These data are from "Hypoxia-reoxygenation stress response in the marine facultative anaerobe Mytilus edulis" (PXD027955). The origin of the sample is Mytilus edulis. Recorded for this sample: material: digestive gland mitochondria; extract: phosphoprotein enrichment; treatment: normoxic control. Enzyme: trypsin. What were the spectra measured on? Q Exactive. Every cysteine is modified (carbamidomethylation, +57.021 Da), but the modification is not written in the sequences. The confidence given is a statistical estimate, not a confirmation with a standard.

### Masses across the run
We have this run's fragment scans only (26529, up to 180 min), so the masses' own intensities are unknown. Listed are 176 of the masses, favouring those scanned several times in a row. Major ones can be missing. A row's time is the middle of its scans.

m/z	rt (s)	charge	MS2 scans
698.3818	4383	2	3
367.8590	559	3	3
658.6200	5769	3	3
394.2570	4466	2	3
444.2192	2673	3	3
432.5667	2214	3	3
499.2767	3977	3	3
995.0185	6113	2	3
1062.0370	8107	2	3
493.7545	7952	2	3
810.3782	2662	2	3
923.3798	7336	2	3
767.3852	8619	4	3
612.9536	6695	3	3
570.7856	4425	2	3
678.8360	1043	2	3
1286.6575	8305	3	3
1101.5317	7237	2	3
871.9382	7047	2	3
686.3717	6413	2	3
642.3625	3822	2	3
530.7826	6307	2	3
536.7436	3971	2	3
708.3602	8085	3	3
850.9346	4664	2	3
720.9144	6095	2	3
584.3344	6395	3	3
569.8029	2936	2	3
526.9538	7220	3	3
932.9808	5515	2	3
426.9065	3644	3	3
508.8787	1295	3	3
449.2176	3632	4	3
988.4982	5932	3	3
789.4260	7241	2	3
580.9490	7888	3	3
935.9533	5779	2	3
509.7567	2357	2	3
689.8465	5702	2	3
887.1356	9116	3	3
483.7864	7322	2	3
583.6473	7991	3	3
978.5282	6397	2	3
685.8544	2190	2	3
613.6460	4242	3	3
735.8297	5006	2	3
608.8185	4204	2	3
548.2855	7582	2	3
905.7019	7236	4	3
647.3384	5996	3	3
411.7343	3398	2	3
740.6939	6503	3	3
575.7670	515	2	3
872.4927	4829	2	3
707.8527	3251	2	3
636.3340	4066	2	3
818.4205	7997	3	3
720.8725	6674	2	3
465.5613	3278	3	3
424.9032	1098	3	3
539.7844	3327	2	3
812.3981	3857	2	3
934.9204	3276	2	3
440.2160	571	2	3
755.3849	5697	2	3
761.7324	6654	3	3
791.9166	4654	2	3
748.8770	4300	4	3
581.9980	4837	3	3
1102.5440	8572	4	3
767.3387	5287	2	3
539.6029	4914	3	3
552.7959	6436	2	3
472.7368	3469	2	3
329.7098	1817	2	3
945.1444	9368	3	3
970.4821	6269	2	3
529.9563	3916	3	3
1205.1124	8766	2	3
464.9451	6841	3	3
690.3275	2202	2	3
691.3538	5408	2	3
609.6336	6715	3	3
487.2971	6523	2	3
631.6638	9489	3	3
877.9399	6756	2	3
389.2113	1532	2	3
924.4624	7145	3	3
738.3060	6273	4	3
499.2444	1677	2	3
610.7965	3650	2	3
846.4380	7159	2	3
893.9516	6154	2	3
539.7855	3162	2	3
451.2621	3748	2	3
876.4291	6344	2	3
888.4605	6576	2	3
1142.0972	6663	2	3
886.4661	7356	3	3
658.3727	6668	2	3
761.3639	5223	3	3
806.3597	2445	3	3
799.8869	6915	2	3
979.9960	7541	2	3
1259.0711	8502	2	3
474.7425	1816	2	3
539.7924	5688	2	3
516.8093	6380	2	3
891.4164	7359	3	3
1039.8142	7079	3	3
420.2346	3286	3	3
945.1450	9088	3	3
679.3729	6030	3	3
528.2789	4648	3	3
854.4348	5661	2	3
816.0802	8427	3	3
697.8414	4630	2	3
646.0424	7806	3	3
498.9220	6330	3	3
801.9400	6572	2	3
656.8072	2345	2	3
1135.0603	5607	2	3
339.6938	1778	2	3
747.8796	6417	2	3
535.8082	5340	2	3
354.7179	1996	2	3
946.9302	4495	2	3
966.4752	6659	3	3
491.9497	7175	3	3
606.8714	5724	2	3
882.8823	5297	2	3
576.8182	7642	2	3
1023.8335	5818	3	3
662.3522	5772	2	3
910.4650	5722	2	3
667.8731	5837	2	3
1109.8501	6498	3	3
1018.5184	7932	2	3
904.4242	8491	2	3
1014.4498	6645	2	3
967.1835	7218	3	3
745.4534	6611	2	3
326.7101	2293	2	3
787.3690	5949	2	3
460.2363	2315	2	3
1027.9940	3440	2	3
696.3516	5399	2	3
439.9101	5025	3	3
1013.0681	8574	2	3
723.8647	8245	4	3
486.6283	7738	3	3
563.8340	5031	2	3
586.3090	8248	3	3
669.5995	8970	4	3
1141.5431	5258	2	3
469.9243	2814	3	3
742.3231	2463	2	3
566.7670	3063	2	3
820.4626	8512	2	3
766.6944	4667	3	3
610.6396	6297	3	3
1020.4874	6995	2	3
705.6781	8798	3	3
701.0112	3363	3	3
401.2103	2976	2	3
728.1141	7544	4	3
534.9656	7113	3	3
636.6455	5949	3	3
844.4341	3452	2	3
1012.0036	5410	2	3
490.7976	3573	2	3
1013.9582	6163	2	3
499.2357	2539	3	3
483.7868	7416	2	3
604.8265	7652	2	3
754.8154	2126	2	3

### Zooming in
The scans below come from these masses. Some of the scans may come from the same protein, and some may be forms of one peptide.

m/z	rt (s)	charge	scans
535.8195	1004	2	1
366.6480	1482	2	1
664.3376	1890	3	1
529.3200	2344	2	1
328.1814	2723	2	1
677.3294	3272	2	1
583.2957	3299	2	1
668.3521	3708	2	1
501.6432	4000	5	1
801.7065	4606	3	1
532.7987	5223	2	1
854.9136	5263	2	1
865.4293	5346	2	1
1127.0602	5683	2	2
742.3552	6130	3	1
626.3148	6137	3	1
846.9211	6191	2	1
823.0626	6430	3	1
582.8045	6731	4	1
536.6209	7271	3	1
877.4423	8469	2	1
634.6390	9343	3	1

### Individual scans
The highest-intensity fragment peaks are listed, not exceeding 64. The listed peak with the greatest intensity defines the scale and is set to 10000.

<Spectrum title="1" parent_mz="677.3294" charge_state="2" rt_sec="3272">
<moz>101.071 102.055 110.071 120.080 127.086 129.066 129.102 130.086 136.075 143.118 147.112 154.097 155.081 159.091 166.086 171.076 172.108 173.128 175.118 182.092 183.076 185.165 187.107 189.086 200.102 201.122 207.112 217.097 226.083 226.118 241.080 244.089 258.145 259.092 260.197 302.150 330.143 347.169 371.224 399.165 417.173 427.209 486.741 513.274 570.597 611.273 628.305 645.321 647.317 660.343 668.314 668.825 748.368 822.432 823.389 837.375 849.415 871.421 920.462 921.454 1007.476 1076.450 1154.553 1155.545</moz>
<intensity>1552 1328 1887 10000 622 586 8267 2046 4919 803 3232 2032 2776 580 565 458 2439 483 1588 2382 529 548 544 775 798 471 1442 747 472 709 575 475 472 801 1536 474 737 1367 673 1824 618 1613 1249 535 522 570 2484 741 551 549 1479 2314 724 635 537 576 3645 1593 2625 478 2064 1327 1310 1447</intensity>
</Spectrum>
ID: QAFSATTEEEIK, probability 99%
Ions assigned: 147.112 [y1 +K], 260.197 [y2 +I], 647.317 [y5 +EEE], 748.368 [y6 +T], 849.415 [y7 +T], 920.462 [y8 +A], 1007.476 [y9 +S], 1154.553 [y10 +F], 200.102 [b2 +QA], 347.169 [b3 +F], 129.102 [y1-H2O], 130.086 [y1-NH3], 371.224 [y3-H2O], 182.092 [b2-H2O], 183.076 [b2-NH3], 330.143 [b3-NH3], 417.173 [b4-NH3], 1076.450 [b10-H2O], 101.071 [a1], 172.108 [a2], 668.314 [p-H2O(2+)], 241.080 [internal EE-H2O], 259.092 [internal EE], 102.055 [immonium E], 120.080 [immonium F]

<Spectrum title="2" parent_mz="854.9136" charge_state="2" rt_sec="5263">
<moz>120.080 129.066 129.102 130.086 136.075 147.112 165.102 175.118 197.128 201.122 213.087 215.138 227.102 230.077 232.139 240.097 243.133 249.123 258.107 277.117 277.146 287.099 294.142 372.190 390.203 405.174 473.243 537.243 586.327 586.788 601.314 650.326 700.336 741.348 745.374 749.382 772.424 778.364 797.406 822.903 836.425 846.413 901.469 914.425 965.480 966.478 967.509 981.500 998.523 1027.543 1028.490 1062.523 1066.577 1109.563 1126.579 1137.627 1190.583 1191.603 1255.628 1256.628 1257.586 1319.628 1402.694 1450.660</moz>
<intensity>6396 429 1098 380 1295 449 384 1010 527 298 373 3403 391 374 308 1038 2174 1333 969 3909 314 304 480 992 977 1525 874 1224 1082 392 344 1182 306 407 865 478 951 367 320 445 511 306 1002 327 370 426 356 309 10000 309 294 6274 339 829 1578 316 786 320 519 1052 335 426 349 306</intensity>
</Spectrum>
ID: EIFEQPESVINTM[+15.9949]R, probability 99%
Ions assigned: 175.118 [y1 +R], 537.243 [y4 +NTM[+15.9949]], 650.326 [y5 +I], 836.425 [y7 +SV], 965.480 [y8 +E], 1062.523 [y9 +P], 1190.583 [y10 +Q], 1319.628 [y11 +E], 243.133 [b2 +EI], 390.203 [b3 +F], 473.243 [y4-CH4SO], 586.327 [y5-CH4SO], 772.424 [y7-CH4SO], 901.469 [y8-CH4SO], 998.523 [y9-CH4SO], 1126.579 [y10-CH4SO], 586.788 [y10-H2O(2+)], 1255.628 [y11-CH4SO], 1402.694 [y12-CH4SO], 372.190 [b3-H2O], 215.138 [a2], 846.413 [p-NH3(2+)], 405.174 [internal FEQ], 120.080 [immonium F], 966.478 [y8+i]

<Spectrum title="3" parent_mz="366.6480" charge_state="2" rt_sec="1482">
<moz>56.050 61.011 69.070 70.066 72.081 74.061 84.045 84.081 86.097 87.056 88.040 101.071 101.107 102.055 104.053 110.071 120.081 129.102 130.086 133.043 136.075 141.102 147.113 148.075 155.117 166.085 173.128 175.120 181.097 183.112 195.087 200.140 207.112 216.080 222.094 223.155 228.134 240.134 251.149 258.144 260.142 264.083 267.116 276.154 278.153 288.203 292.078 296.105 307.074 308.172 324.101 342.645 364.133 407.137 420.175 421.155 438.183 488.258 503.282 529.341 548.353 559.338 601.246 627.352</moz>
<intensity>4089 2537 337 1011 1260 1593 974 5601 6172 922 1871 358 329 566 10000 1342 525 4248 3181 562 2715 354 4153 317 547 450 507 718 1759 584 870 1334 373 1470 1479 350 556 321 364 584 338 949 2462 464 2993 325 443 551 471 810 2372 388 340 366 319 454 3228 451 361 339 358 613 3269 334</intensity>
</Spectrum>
ID: none found

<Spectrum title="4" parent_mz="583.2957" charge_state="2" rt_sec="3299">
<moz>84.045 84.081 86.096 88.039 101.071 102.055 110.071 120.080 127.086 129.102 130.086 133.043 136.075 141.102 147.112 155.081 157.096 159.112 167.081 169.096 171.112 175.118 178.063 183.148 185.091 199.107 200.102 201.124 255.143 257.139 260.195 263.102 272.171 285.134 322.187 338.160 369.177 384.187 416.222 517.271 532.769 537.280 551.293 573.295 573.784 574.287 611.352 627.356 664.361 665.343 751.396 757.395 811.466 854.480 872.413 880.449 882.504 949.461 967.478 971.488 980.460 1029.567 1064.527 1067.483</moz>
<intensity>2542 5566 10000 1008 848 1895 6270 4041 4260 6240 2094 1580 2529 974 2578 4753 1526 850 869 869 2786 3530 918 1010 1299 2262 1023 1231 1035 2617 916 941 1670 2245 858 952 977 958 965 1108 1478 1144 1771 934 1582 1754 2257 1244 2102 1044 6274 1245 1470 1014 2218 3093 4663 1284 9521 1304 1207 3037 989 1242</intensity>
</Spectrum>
ID: TPSESLQTFR, probability 99%
Ions assigned: 175.118 [y1 +R], 322.187 [y2 +F], 551.293 [y4 +QT], 880.449 [y7 +ESL], 967.478 [y8 +S], 1064.527 [y9 +P], 532.769 [y9(2+)], 199.107 [b2 +TP], 949.461 [y8-H2O], 171.112 [a2], 574.287 [p-H2O(2+)], 84.045 [immonium E-H2O], 86.096 [immonium L/I], 101.071 [immonium Q], 102.055 [immonium E], 120.080 [immonium F]

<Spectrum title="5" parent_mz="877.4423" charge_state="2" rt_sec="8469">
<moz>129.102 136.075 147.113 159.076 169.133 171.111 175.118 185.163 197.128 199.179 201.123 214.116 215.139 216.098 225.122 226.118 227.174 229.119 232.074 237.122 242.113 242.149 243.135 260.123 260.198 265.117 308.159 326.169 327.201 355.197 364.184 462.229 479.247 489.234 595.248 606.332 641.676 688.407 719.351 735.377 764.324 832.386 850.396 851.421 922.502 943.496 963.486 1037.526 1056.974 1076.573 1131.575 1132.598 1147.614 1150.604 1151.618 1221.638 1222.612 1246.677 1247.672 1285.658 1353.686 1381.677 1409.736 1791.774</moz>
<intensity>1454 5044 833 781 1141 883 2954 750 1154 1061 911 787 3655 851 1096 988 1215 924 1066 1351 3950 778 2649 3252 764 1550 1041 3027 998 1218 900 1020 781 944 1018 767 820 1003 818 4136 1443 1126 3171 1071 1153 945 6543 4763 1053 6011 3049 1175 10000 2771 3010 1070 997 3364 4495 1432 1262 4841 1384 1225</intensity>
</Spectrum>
ID: TGTICAIDYAWEILK, probability 99%
Ions assigned: 147.113 [y1 +K], 260.198 [y2 +L], 688.407 [y5 +WEI], 922.502 [y7 +YA], 1037.526 [y8 +D], 1150.604 [y9 +I], 1221.638 [y10 +A], 1381.677 [y11 +C], 159.076 [b2 +TG], 260.123 [b3 +T], 832.386 [b8], 129.102 [y1-H2O], 1132.598 [y9-H2O], 242.113 [b3-H2O], 355.197 [b4-H2O], 136.075 [immonium Y]
Looks chimeric with: ELTYVAIIDENGIFR (2+, m/z 876.97): 175.118 [y1], 243.135 [b2], 606.332 [y5], 735.377 [y6], 963.486 [y8], 1076.573 [y9], 1147.614 [y10], 1246.677 [y11], 1409.736 [y12]

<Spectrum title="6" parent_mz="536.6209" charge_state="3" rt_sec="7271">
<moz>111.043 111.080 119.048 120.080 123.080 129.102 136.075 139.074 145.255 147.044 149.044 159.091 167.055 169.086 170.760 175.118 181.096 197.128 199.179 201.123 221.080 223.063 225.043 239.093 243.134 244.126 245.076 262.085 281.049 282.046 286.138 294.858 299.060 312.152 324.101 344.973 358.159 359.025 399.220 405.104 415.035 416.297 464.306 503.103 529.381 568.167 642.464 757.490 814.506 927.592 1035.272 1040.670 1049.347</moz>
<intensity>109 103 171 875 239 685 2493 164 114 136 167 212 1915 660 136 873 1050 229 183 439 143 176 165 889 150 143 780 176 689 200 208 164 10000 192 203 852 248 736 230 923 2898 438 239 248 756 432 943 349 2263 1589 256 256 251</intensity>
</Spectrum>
ID: YCEDILGDLLLKR, probability 99%
Ions assigned: 175.118 [y1 +R], 416.297 [y3 +LK], 529.381 [y4 +L], 642.464 [y5 +L], 757.490 [y6 +D], 814.506 [y7 +G], 927.592 [y8 +L], 464.306 [y8(2+)], 1040.670 [y9 +I], 324.101 [b2 +YC], 568.167 [b4 +ED], 286.138 [internal LGD], 358.159 [internal EDI], 399.220 [internal DILG], 405.104 [internal CED], 136.075 [immonium Y]

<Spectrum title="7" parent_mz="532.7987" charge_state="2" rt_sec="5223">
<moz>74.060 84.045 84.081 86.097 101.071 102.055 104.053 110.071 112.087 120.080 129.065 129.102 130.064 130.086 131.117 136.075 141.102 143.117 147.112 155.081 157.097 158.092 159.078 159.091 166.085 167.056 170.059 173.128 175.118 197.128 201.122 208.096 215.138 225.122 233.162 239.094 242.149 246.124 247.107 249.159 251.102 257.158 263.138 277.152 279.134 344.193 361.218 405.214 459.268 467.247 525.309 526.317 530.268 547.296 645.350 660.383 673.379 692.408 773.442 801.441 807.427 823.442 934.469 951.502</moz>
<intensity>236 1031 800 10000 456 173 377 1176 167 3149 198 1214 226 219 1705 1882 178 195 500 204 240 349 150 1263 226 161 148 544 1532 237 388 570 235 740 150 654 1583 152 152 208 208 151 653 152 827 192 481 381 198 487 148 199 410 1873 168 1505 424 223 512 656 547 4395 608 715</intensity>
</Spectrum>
ID: IQYIWSVR, probability 99%
Ions assigned: 175.118 [y1 +R], 361.218 [y3 +SV], 547.296 [y4 +W], 660.383 [y5 +I], 823.442 [y6 +Y], 951.502 [y7 +Q], 242.149 [b2 +IQ], 405.214 [b3 +Y], 158.092 [y1-NH3], 257.158 [y2-NH3], 344.193 [y3-NH3], 530.268 [y4-NH3], 934.469 [y7-NH3], 467.247 [y7-H2O(2+)], 225.122 [b2-NH3], 249.159 [internal YI-CO], 277.152 [internal YI], 84.045 [immonium Q-NH3], 86.097 [immonium L/I], 101.071 [immonium Q], 112.087 [immonium R-NH3], 136.075 [immonium Y], 159.091 [immonium W]

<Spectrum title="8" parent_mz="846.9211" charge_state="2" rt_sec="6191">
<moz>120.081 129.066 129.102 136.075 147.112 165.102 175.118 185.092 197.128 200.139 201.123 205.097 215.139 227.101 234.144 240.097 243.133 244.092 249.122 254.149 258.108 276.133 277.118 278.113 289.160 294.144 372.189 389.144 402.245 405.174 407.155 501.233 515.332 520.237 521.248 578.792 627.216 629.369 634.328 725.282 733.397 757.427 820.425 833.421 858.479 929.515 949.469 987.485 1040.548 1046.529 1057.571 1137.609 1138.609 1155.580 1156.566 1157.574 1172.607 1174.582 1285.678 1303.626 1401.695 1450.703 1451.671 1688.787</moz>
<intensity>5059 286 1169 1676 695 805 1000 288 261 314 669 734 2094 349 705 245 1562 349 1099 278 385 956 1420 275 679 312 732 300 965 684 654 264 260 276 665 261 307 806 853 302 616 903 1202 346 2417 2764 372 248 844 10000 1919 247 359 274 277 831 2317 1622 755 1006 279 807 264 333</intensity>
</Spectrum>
Against scan 2, this peptide measures about 15.98 Da lighter. The peaks in common include that scan's b2 and y1. Shifted by that mass: that scan's y4 to 521.248, y5 to 634.328, y7 to 820.425, y9 to 1046.529, y10 to 1174.582.
ID: EIFEQPESVINTMR, probability 90%
Ions assigned: 175.118 [y1 +R], 521.248 [y4 +NTM], 634.328 [y5 +I], 733.397 [y6 +V], 820.425 [y7 +S], 949.469 [y8 +E], 1046.529 [y9 +P], 1174.582 [y10 +Q], 1303.626 [y11 +E], 1450.703 [y12 +F], 243.133 [b2 +EI], 1156.566 [y10-H2O], 1157.574 [y10-NH3], 578.792 [y10-H2O(2+)], 372.189 [b3-H2O], 501.233 [b4-H2O], 215.139 [a2], 227.101 [internal PE], 240.097 [internal EQ-H2O], 249.122 [internal FE-CO], 258.108 [internal EQ], 277.118 [internal FE], 405.174 [internal FEQ], 120.081 [immonium F]

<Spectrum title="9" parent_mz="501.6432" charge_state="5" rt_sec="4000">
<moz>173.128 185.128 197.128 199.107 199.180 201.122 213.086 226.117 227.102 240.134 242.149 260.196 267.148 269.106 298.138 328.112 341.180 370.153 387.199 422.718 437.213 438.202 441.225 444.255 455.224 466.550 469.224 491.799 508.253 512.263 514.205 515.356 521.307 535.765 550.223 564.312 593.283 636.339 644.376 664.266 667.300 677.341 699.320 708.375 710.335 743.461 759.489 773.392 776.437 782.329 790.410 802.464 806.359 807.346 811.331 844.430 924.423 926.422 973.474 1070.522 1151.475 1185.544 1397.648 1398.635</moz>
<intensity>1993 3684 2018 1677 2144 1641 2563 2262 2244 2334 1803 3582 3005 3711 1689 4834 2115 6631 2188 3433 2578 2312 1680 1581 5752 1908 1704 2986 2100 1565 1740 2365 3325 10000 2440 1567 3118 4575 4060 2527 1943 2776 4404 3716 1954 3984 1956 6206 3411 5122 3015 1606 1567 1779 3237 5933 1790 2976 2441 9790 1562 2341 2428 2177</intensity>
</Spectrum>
ID: LAVTMHPDKNPDDPEAHDNFLK, probability 99%
Ions assigned: 260.196 [y2 +LK], 521.307 [y4 +NF], 636.339 [y5 +D], 773.392 [y6 +H], 387.199 [y6(2+)], 844.430 [y7 +A], 422.718 [y7(2+)], 973.474 [y8 +E], 1070.522 [y9 +P], 535.765 [y9(2+)], 1185.544 [y10 +D], 593.283 [y10(2+)], 699.320 [y12(2+) +PD], 466.550 [y12(3+)], 926.422 [y16(2+)], 185.128 [b2 +LA], 298.138 [internal PEA], 328.112 [internal PDD], 341.180 [internal PDK], 370.153 [internal TMH], 455.224 [internal PDKN], 469.224 [internal VTMH], 514.205 [internal HDNF], 550.223 [internal PEAHD], 664.266 [internal PEAHDN], 667.300 [internal PDKNPD]

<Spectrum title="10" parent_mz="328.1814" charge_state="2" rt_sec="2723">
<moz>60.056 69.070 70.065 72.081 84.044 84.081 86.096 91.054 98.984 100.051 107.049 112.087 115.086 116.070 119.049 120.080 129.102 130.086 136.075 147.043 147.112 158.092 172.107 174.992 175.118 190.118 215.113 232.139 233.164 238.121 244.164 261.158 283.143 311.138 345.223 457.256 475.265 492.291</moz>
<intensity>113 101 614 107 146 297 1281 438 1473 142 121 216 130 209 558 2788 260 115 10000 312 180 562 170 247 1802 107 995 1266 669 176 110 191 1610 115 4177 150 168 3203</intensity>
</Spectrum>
ID: no peptide assigned

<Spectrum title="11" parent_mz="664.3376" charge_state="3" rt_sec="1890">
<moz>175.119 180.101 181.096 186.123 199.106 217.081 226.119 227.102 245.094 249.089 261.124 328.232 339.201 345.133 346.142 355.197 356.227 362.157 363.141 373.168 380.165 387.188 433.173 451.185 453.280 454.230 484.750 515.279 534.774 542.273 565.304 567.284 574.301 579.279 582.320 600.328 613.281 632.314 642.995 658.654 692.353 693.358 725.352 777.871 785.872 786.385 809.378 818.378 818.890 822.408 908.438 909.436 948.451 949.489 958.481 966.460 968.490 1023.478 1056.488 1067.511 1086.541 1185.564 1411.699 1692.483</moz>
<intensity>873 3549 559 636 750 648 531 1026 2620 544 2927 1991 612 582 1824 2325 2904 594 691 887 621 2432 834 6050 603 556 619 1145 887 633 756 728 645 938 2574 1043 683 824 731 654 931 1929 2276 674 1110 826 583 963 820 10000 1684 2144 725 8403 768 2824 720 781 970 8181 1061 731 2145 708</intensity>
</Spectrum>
ID: KGGLPEKEENSELKPM[+15.9949]TS at M+1, probability 80%; KGGLPEKEEN[+0.9840]SELKPM[+15.9949]TS, probability 10%
Ions assigned for the leading candidate: 451.185 [y4], 579.279 [y5 +K], 692.353 [y6 +L], 908.438 [y8 +SE], 186.123 [b2 +KG], 356.227 [b4 +GL], 453.280 [b5 +P], 582.320 [b6 +E], 968.490 [b9 +KEE], 484.750 [b9(2+)], 1411.699 [b13], 387.188 [y4-CH4SO], 433.173 [y4-H2O], 515.279 [y5-CH4SO], 958.481 [y9-CH4SO], 809.378 [y14-NH3(2+)], 226.119 [b3-NH3], 339.201 [b4-NH3], 565.304 [b6-NH3], 328.232 [a4], 346.142 [internal PM[+15.9949]T], 355.197 [internal PEK], 613.281 [internal PEKEE], 693.358 [y6+i], 909.436 [y8+i]

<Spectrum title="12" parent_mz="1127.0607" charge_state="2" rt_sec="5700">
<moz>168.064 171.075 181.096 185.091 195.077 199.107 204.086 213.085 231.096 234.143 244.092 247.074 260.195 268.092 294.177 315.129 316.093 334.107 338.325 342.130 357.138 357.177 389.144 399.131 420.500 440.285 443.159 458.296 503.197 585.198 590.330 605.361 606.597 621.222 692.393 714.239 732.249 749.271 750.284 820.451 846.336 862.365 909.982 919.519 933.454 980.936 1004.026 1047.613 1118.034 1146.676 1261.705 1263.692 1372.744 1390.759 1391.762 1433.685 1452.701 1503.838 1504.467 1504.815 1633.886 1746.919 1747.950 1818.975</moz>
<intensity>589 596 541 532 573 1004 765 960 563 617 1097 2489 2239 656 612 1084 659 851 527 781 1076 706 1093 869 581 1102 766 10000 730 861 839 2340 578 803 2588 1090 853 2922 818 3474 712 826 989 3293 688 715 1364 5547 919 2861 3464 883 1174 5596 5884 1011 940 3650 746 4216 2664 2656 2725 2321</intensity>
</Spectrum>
ID: unknown

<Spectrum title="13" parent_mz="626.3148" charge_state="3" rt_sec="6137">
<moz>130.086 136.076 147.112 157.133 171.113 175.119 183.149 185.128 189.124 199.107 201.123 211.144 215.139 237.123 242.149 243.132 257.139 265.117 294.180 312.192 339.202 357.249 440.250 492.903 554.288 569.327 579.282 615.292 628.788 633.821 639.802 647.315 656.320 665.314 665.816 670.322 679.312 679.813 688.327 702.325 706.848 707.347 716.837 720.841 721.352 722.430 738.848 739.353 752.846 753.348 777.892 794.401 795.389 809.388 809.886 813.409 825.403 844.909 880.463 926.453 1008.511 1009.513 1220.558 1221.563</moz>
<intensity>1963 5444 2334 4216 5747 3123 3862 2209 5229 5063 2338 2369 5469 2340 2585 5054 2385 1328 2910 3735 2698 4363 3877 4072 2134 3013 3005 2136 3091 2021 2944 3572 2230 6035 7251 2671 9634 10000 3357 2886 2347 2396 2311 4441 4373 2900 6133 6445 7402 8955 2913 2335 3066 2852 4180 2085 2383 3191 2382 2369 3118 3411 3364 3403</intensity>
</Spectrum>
ID: TPLQNKEDFM[+15.9949]HFLAIG, probability 99%
Ions assigned: 189.124 [y2 +IG], 199.107 [b2 +TP], 312.192 [b3 +L], 440.250 [b4 +Q], 554.288 [b5 +N], 926.453 [b8 +KED], 1220.558 [b10 +FM[+15.9949]], 679.312 [b11(2+) +H], 752.846 [b12(2+) +F], 809.388 [b13(2+) +L], 844.909 [b14(2+) +A], 242.149 [y3-H2O], 294.180 [b3-H2O], 794.401 [b7-NH3], 171.113 [a2], 339.202 [internal PLQ], 679.813 [b11(2+)+i], 753.348 [b12(2+)+i], 809.886 [b13(2+)+i], 1221.563 [b10+i]

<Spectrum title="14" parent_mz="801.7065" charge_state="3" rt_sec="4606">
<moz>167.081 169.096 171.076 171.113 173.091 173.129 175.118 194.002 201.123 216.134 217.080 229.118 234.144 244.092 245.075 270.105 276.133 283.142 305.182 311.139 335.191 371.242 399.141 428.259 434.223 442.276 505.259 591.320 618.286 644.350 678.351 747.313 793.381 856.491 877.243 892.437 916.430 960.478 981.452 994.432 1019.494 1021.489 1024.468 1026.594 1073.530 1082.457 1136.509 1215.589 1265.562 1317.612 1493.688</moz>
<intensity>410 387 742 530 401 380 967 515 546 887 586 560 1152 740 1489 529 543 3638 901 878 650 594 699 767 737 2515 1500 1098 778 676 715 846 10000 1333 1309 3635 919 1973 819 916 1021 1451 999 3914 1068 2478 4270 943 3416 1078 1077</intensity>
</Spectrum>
ID: RLTGYSDVEDELDEM[+15.9949]KAEASK at M+1, probability 99%
Ions assigned: 234.144 [y2 +SK], 305.182 [y3 +A], 434.223 [y4 +E], 505.259 [y5 +A], 1024.468 [y9], 371.242 [b3 +RLT], 428.259 [b4 +G], 591.320 [b5 +Y], 678.351 [b6 +S], 793.381 [b7 +D], 892.437 [b8 +V], 1021.489 [b9 +E], 1136.509 [b10 +D], 1265.562 [b11 +E], 1493.688 [b13 +LD], 216.134 [y2-H2O], 1317.612 [y12-CH4SO], 747.313 [y13-NH3(2+)], 201.123 [internal VE-CO], 217.080 [internal ED-CO], 229.118 [internal VE], 245.075 [internal ED]

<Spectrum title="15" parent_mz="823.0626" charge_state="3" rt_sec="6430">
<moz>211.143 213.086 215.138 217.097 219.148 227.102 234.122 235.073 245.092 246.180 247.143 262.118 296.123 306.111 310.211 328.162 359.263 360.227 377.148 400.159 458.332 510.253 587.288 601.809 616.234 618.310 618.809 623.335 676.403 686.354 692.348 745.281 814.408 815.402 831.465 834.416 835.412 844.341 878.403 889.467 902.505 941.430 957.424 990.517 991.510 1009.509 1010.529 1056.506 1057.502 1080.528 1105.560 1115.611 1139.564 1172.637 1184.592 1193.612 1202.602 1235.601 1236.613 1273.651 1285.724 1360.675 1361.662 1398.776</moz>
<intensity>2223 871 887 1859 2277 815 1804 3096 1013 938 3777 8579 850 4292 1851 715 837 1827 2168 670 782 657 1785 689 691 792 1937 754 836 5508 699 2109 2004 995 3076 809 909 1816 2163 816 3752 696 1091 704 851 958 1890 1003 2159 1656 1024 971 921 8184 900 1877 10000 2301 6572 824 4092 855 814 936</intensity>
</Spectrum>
ID: not identified
A peptide near this m/z would explain some peaks: VFIIGGGVAGLSAVGTAR (2+, m/z 822.97): 247.143 [b2], 360.227 [b3], 831.465 [y9], 902.505 [y10], 1115.611 [y13], 1172.637 [y14], 1285.724 [y15]

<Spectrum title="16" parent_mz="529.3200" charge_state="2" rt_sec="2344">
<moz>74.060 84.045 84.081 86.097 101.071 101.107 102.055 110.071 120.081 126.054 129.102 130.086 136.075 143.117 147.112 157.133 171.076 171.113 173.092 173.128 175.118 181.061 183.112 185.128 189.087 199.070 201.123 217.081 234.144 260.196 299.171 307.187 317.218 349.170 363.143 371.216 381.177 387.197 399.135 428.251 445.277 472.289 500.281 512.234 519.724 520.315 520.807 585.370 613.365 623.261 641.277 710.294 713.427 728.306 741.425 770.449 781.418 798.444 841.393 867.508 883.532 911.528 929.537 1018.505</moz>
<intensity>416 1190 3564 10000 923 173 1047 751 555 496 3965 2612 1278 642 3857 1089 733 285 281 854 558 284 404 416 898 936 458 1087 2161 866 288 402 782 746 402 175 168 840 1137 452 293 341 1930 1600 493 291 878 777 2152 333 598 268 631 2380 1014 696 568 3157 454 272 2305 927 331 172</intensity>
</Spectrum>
ID: RTEIIQGLK, probability 99%
Ions assigned: 147.112 [y1 +K], 260.196 [y2 +L], 317.218 [y3 +G], 445.277 [y4 +Q], 387.197 [b3 +RTE], 500.281 [b4 +I], 613.365 [b5 +I], 307.187 [b5(2+)], 741.425 [b6 +Q], 371.216 [b6(2+)], 798.444 [b7 +G], 911.528 [b8 +L], 129.102 [y1-H2O], 130.086 [y1-NH3], 428.251 [y4-NH3], 781.418 [b7-NH3], 472.289 [a4], 585.370 [a5], 713.427 [a6], 770.449 [a7], 883.532 [a8], 520.315 [p-H2O(2+)], 520.807 [p-NH3(2+)], 143.117 [internal GL-CO], 171.113 [internal GL], 299.171 [internal IQG], 74.060 [immonium T], 84.045 [immonium E-H2O], 84.081 [immonium K-NH3], 86.097 [immonium L/I], 101.071 [immonium Q], 101.107 [immonium K], 102.055 [immonium E]

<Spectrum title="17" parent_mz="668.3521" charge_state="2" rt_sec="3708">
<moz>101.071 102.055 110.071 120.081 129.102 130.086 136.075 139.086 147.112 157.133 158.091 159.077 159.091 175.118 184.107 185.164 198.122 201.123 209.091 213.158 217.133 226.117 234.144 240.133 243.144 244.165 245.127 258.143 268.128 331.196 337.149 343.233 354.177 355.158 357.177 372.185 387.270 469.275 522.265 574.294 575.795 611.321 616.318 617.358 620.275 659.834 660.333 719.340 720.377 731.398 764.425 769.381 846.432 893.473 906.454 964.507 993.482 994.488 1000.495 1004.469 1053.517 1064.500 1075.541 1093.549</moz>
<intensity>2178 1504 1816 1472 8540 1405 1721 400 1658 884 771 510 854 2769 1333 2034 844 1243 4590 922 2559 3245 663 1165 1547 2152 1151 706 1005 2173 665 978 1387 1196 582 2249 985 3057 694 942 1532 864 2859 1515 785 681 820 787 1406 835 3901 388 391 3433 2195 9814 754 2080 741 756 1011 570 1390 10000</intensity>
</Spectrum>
ID: NKEAEFTELVR, probability 99%
Ions assigned: 175.118 [y1 +R], 387.270 [y3 +LV], 617.358 [y5 +TE], 764.425 [y6 +F], 893.473 [y7 +E], 964.507 [y8 +A], 1093.549 [y9 +E], 611.321 [y10(2+) +K], 243.144 [b2 +NK], 372.185 [b3 +E], 719.340 [b6 +AEF], 158.091 [y1-NH3], 1075.541 [y9-H2O], 226.117 [b2-NH3], 354.177 [b3-H2O], 355.158 [b3-NH3], 659.834 [p-NH3(2+)], 185.164 [internal LV-CO], 213.158 [internal LV], 240.133 [internal KE-H2O], 258.143 [internal KE], 102.055 [immonium E], 120.081 [immonium F], 660.333 [p-NH3(2+)+i]

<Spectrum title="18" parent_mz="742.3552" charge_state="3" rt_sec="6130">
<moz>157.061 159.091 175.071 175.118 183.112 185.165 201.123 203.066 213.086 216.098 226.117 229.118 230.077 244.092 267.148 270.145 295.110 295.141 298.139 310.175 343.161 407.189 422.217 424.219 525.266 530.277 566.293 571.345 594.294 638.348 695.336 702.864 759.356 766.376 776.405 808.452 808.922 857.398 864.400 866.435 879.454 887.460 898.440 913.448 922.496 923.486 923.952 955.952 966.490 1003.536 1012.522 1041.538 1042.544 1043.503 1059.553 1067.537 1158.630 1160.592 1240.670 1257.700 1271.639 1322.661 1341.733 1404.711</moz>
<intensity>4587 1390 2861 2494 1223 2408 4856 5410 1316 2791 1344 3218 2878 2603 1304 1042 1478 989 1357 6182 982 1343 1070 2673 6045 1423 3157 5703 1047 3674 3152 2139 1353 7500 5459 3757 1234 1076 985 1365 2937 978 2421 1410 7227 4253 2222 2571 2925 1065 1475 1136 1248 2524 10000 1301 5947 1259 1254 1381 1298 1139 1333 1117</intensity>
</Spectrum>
ID: SDLDNEFM[+15.9949]VVHNGIITNYK, probability 99%
Ions assigned: 310.175 [y2 +YK], 424.219 [y3 +N], 525.266 [y4 +T], 638.348 [y5 +I], 808.452 [y7 +GI], 922.496 [y8 +N], 1059.553 [y9 +H], 530.277 [y9(2+)], 1158.630 [y10 +V], 1257.700 [y11 +V], 1404.711 [y12 +M[+15.9949]], 702.864 [y12(2+)], 776.405 [y13(2+) +F], 203.066 [b2 +SD], 407.189 [y3-NH3], 1041.538 [y9-H2O], 1042.544 [y9-NH3], 1240.670 [y11-NH3], 298.139 [b3-H2O], 175.071 [a2], 201.123 [internal DL-CO], 216.098 [internal TN], 229.118 [internal DL], 230.077 [internal DN], 244.092 [internal NE], 295.110 [internal FM[+15.9949]], 343.161 [internal LDN], 422.217 [internal HNGI]

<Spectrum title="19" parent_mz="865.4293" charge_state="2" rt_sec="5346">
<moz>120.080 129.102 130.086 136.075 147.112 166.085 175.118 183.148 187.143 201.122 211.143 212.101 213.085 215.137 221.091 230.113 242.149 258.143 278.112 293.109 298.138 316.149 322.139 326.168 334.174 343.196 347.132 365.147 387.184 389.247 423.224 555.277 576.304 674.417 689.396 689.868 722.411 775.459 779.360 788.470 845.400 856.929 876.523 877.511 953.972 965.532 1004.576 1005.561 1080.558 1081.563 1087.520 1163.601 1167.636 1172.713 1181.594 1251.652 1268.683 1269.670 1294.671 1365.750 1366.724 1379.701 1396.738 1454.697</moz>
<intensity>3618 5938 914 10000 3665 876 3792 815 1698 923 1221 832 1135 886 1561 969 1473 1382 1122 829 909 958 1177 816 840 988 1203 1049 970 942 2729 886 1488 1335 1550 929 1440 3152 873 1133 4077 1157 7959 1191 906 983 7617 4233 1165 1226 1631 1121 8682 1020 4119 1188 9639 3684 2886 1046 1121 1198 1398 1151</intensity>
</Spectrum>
ID: GGYSALTDKDLSVFEK, probability 90%
Ions assigned: 147.112 [y1 +K], 423.224 [y3 +FE], 722.411 [y6 +LSV], 965.532 [y8 +KD], 1080.558 [y9 +D], 1181.594 [y10 +T], 1294.671 [y11 +L], 1365.750 [y12 +A], 278.112 [b3 +GGY], 365.147 [b4 +S], 1454.697 [b14], 129.102 [y1-H2O], 130.086 [y1-NH3], 258.143 [y2-H2O], 1163.601 [y10-H2O], 347.132 [b4-H2O], 856.929 [p-NH3(2+)], 298.138 [internal DLS-H2O], 316.149 [internal DLS], 322.139 [internal YSA], 334.174 [internal SVF], 120.080 [immonium F], 136.075 [immonium Y], 1081.563 [y9+i]

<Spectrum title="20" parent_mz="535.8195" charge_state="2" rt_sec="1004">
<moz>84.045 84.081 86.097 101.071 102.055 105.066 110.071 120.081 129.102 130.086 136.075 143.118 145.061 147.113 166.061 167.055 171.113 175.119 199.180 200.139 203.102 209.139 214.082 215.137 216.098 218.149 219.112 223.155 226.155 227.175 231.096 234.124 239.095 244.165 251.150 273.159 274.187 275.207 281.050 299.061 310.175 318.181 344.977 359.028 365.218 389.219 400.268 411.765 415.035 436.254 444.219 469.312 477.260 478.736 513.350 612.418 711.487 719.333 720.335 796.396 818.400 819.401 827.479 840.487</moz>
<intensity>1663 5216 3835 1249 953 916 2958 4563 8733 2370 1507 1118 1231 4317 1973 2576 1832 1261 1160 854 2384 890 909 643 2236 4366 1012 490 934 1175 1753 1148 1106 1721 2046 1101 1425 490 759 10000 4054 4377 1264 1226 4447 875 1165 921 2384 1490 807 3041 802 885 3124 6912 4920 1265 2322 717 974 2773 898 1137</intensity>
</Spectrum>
ID: GSSQVVLRPK, probability 99%
Ions assigned: 147.113 [y1 +K], 244.165 [y2 +P], 400.268 [y3 +R], 513.350 [y4 +L], 612.418 [y5 +V], 711.487 [y6 +V], 145.061 [b2 +GS], 827.479 [b8], 129.102 [y1-H2O], 130.086 [y1-NH3], 226.155 [y2-H2O], 411.765 [y7-NH3(2+)], 214.082 [b3-H2O], 84.045 [immonium Q-NH3], 84.081 [immonium K-NH3], 86.097 [immonium L/I], 101.071 [immonium Q]

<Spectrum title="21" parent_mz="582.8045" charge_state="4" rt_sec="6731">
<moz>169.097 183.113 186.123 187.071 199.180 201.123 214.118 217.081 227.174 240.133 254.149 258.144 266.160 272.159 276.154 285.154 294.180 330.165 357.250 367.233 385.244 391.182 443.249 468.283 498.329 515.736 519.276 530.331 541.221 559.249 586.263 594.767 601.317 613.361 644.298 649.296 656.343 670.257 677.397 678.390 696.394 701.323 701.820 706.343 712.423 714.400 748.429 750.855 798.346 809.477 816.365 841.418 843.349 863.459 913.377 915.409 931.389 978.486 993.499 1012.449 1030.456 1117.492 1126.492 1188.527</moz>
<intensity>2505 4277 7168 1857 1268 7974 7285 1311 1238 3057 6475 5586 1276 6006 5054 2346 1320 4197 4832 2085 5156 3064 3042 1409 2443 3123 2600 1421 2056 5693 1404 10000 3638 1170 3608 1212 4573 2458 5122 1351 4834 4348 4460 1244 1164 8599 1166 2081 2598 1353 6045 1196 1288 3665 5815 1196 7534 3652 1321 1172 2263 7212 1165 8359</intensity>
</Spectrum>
ID: LSAILTDLVNVASVDCHKDEK at M+1, probability 99%
Ions assigned: 276.154 [y2 +EK], 391.182 [y3 +D], 519.276 [y4 +K], 816.365 [y6 +CH], 931.389 [y7 +D], 1030.456 [y8 +V], 515.736 [y8(2+)], 1117.492 [y9 +S], 559.249 [y9(2+)], 1188.527 [y10 +A], 594.767 [y10(2+)], 644.298 [y11(2+) +V], 701.323 [y12(2+) +N], 750.855 [y13(2+) +V], 201.123 [b2 +LS], 272.159 [b3 +A], 385.244 [b4 +I], 498.329 [b5 +L], 714.400 [b7 +TD], 258.144 [y2-H2O], 798.346 [y6-H2O], 913.377 [y7-H2O], 1012.449 [y8-H2O], 183.113 [b2-H2O], 254.149 [b3-H2O], 367.233 [b4-H2O], 696.394 [b7-H2O], 809.477 [b8-H2O], 357.250 [a4], 186.123 [internal VN-CO], 199.180 [internal IL-CO], 214.118 [internal VN], 217.081 [internal TD], 227.174 [internal IL], 266.160 [internal HK], 285.154 [internal NVA], 330.165 [internal LTD], 443.249 [internal ILTD], 541.221 [internal DCHK], 701.820 [y12(2+)+i]

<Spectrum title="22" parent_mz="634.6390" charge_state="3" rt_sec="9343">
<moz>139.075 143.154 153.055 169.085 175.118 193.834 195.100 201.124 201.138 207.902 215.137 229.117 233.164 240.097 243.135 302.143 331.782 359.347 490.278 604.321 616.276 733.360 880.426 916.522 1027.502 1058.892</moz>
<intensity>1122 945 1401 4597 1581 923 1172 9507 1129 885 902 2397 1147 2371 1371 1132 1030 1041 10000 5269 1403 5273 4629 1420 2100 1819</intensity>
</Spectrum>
ID: DIEQFIEFFENPAFR, probability 99%
Ions assigned: 175.118 [y1 +R], 490.278 [y4 +PAF], 604.321 [y5 +N], 733.360 [y6 +E], 880.426 [y7 +F], 1027.502 [y8 +F], 229.117 [b2 +DI], 201.124 [a2], 215.137 [internal IE-CO], 243.135 [internal IE]

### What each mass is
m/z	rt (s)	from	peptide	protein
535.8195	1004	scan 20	GSSQVVLRPK	D-2-hydroxyglutarate dehydrogenase, mitochondrial (A0A8S3V789)
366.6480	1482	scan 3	unlabelled	-
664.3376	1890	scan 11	KGGLPEKEENSELKPM[+15.9949]TS at M+1 (uncertain)	Major facilitator superfamily (MFS) profile domain-containing protein (A0A8S3REW9)
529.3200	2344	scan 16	RTEIIQGLK	glutamine--fructose-6-phosphate transaminase (isomerizing) (A0A8S3SJS4)
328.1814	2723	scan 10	unlabelled	-
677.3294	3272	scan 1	QAFSATTEEEIK	2-hydroxyacyl-CoA lyase 2 (A0A8S3RW58)
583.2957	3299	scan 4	TPSESLQTFR	Prostaglandin E synthase 2 (A0A8S3Q231)
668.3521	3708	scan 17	NKEAEFTELVR	2-hydroxyacyl-CoA lyase 2 (A0A8S3RW58)
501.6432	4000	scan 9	LAVTMHPDKNPDDPEAHDNFLK	DNAJC10 (A0A8S3TVC8)
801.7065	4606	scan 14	RLTGYSDVEDELDEM[+15.9949]KAEASK at M+1	Major facilitator superfamily (MFS) profile domain-containing protein (A0A8S3REW9)
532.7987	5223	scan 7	IQYIWSVR	D-2-hydroxyglutarate dehydrogenase, mitochondrial (A0A8S3V789)
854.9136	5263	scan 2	EIFEQPESVINTM[+15.9949]R	glutamine--fructose-6-phosphate transaminase (isomerizing) (A0A8S3SJS4)
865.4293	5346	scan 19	GGYSALTDKDLSVFEK	D-2-hydroxyglutarate dehydrogenase, mitochondrial (A0A8S3V789)
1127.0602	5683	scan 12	unlabelled	-
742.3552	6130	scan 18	SDLDNEFM[+15.9949]VVHNGIITNYK	glutamine--fructose-6-phosphate transaminase (isomerizing) (A0A8S3SJS4)
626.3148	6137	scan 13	TPLQNKEDFM[+15.9949]HFLAIG	2-hydroxyacyl-CoA lyase 2 (A0A8S3RW58)
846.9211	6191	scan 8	EIFEQPESVINTMR	glutamine--fructose-6-phosphate transaminase (isomerizing) (A0A8S3SJS4)
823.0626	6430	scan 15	unlabelled	-
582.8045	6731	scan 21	LSAILTDLVNVASVDCHKDEK at M+1	DNAJC10 (A0A8S3TVC8)
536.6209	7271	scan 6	YCEDILGDLLLKR	Phosphoinositide phospholipase C (A0A8S3RDX7)
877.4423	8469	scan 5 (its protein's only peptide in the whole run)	TGTICAIDYAWEILK	protein-tyrosine-phosphatase (A0A8S3VJQ3) (rests on one peptide)
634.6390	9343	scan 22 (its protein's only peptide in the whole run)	DIEQFIEFFENPAFR	Elongator complex protein 3 (A0A8S3QB88) (rests on one peptide)

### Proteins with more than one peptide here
- Scans 1, 13 and 17: 3 peptides of 2-hydroxyacyl-CoA lyase 2 (MEDL_24594, A0A8S3RW58). These scans cover residues 70-80, 401-412 and 445-460 of its 460 residues.
- Scans 2, 8, 16 and 18: 3 peptides of glutamine--fructose-6-phosphate transaminase (isomerizing) (MEDL_32506, A0A8S3SJS4). These scans cover residues 81-99, 314-327 and 489-497 of its 503 residues.
- Scans 7, 19 and 20: 3 peptides of D-2-hydroxyglutarate dehydrogenase, mitochondrial (MEDL_62407, A0A8S3V789). These scans cover residues 47-62, 88-97 and 370-377 of its 513 residues.
- Scans 9 and 21: 2 peptides of DNAJC10 (MEDL_47764, A0A8S3TVC8). These scans cover residues 535-556 and 750-770 of its 1137 residues.
- Scans 11 and 14: 2 peptides of Major facilitator superfamily (MFS) profile domain-containing protein (MEDL_19721, A0A8S3REW9). These scans cover residues 278-298 and 533-550 of its 550 residues.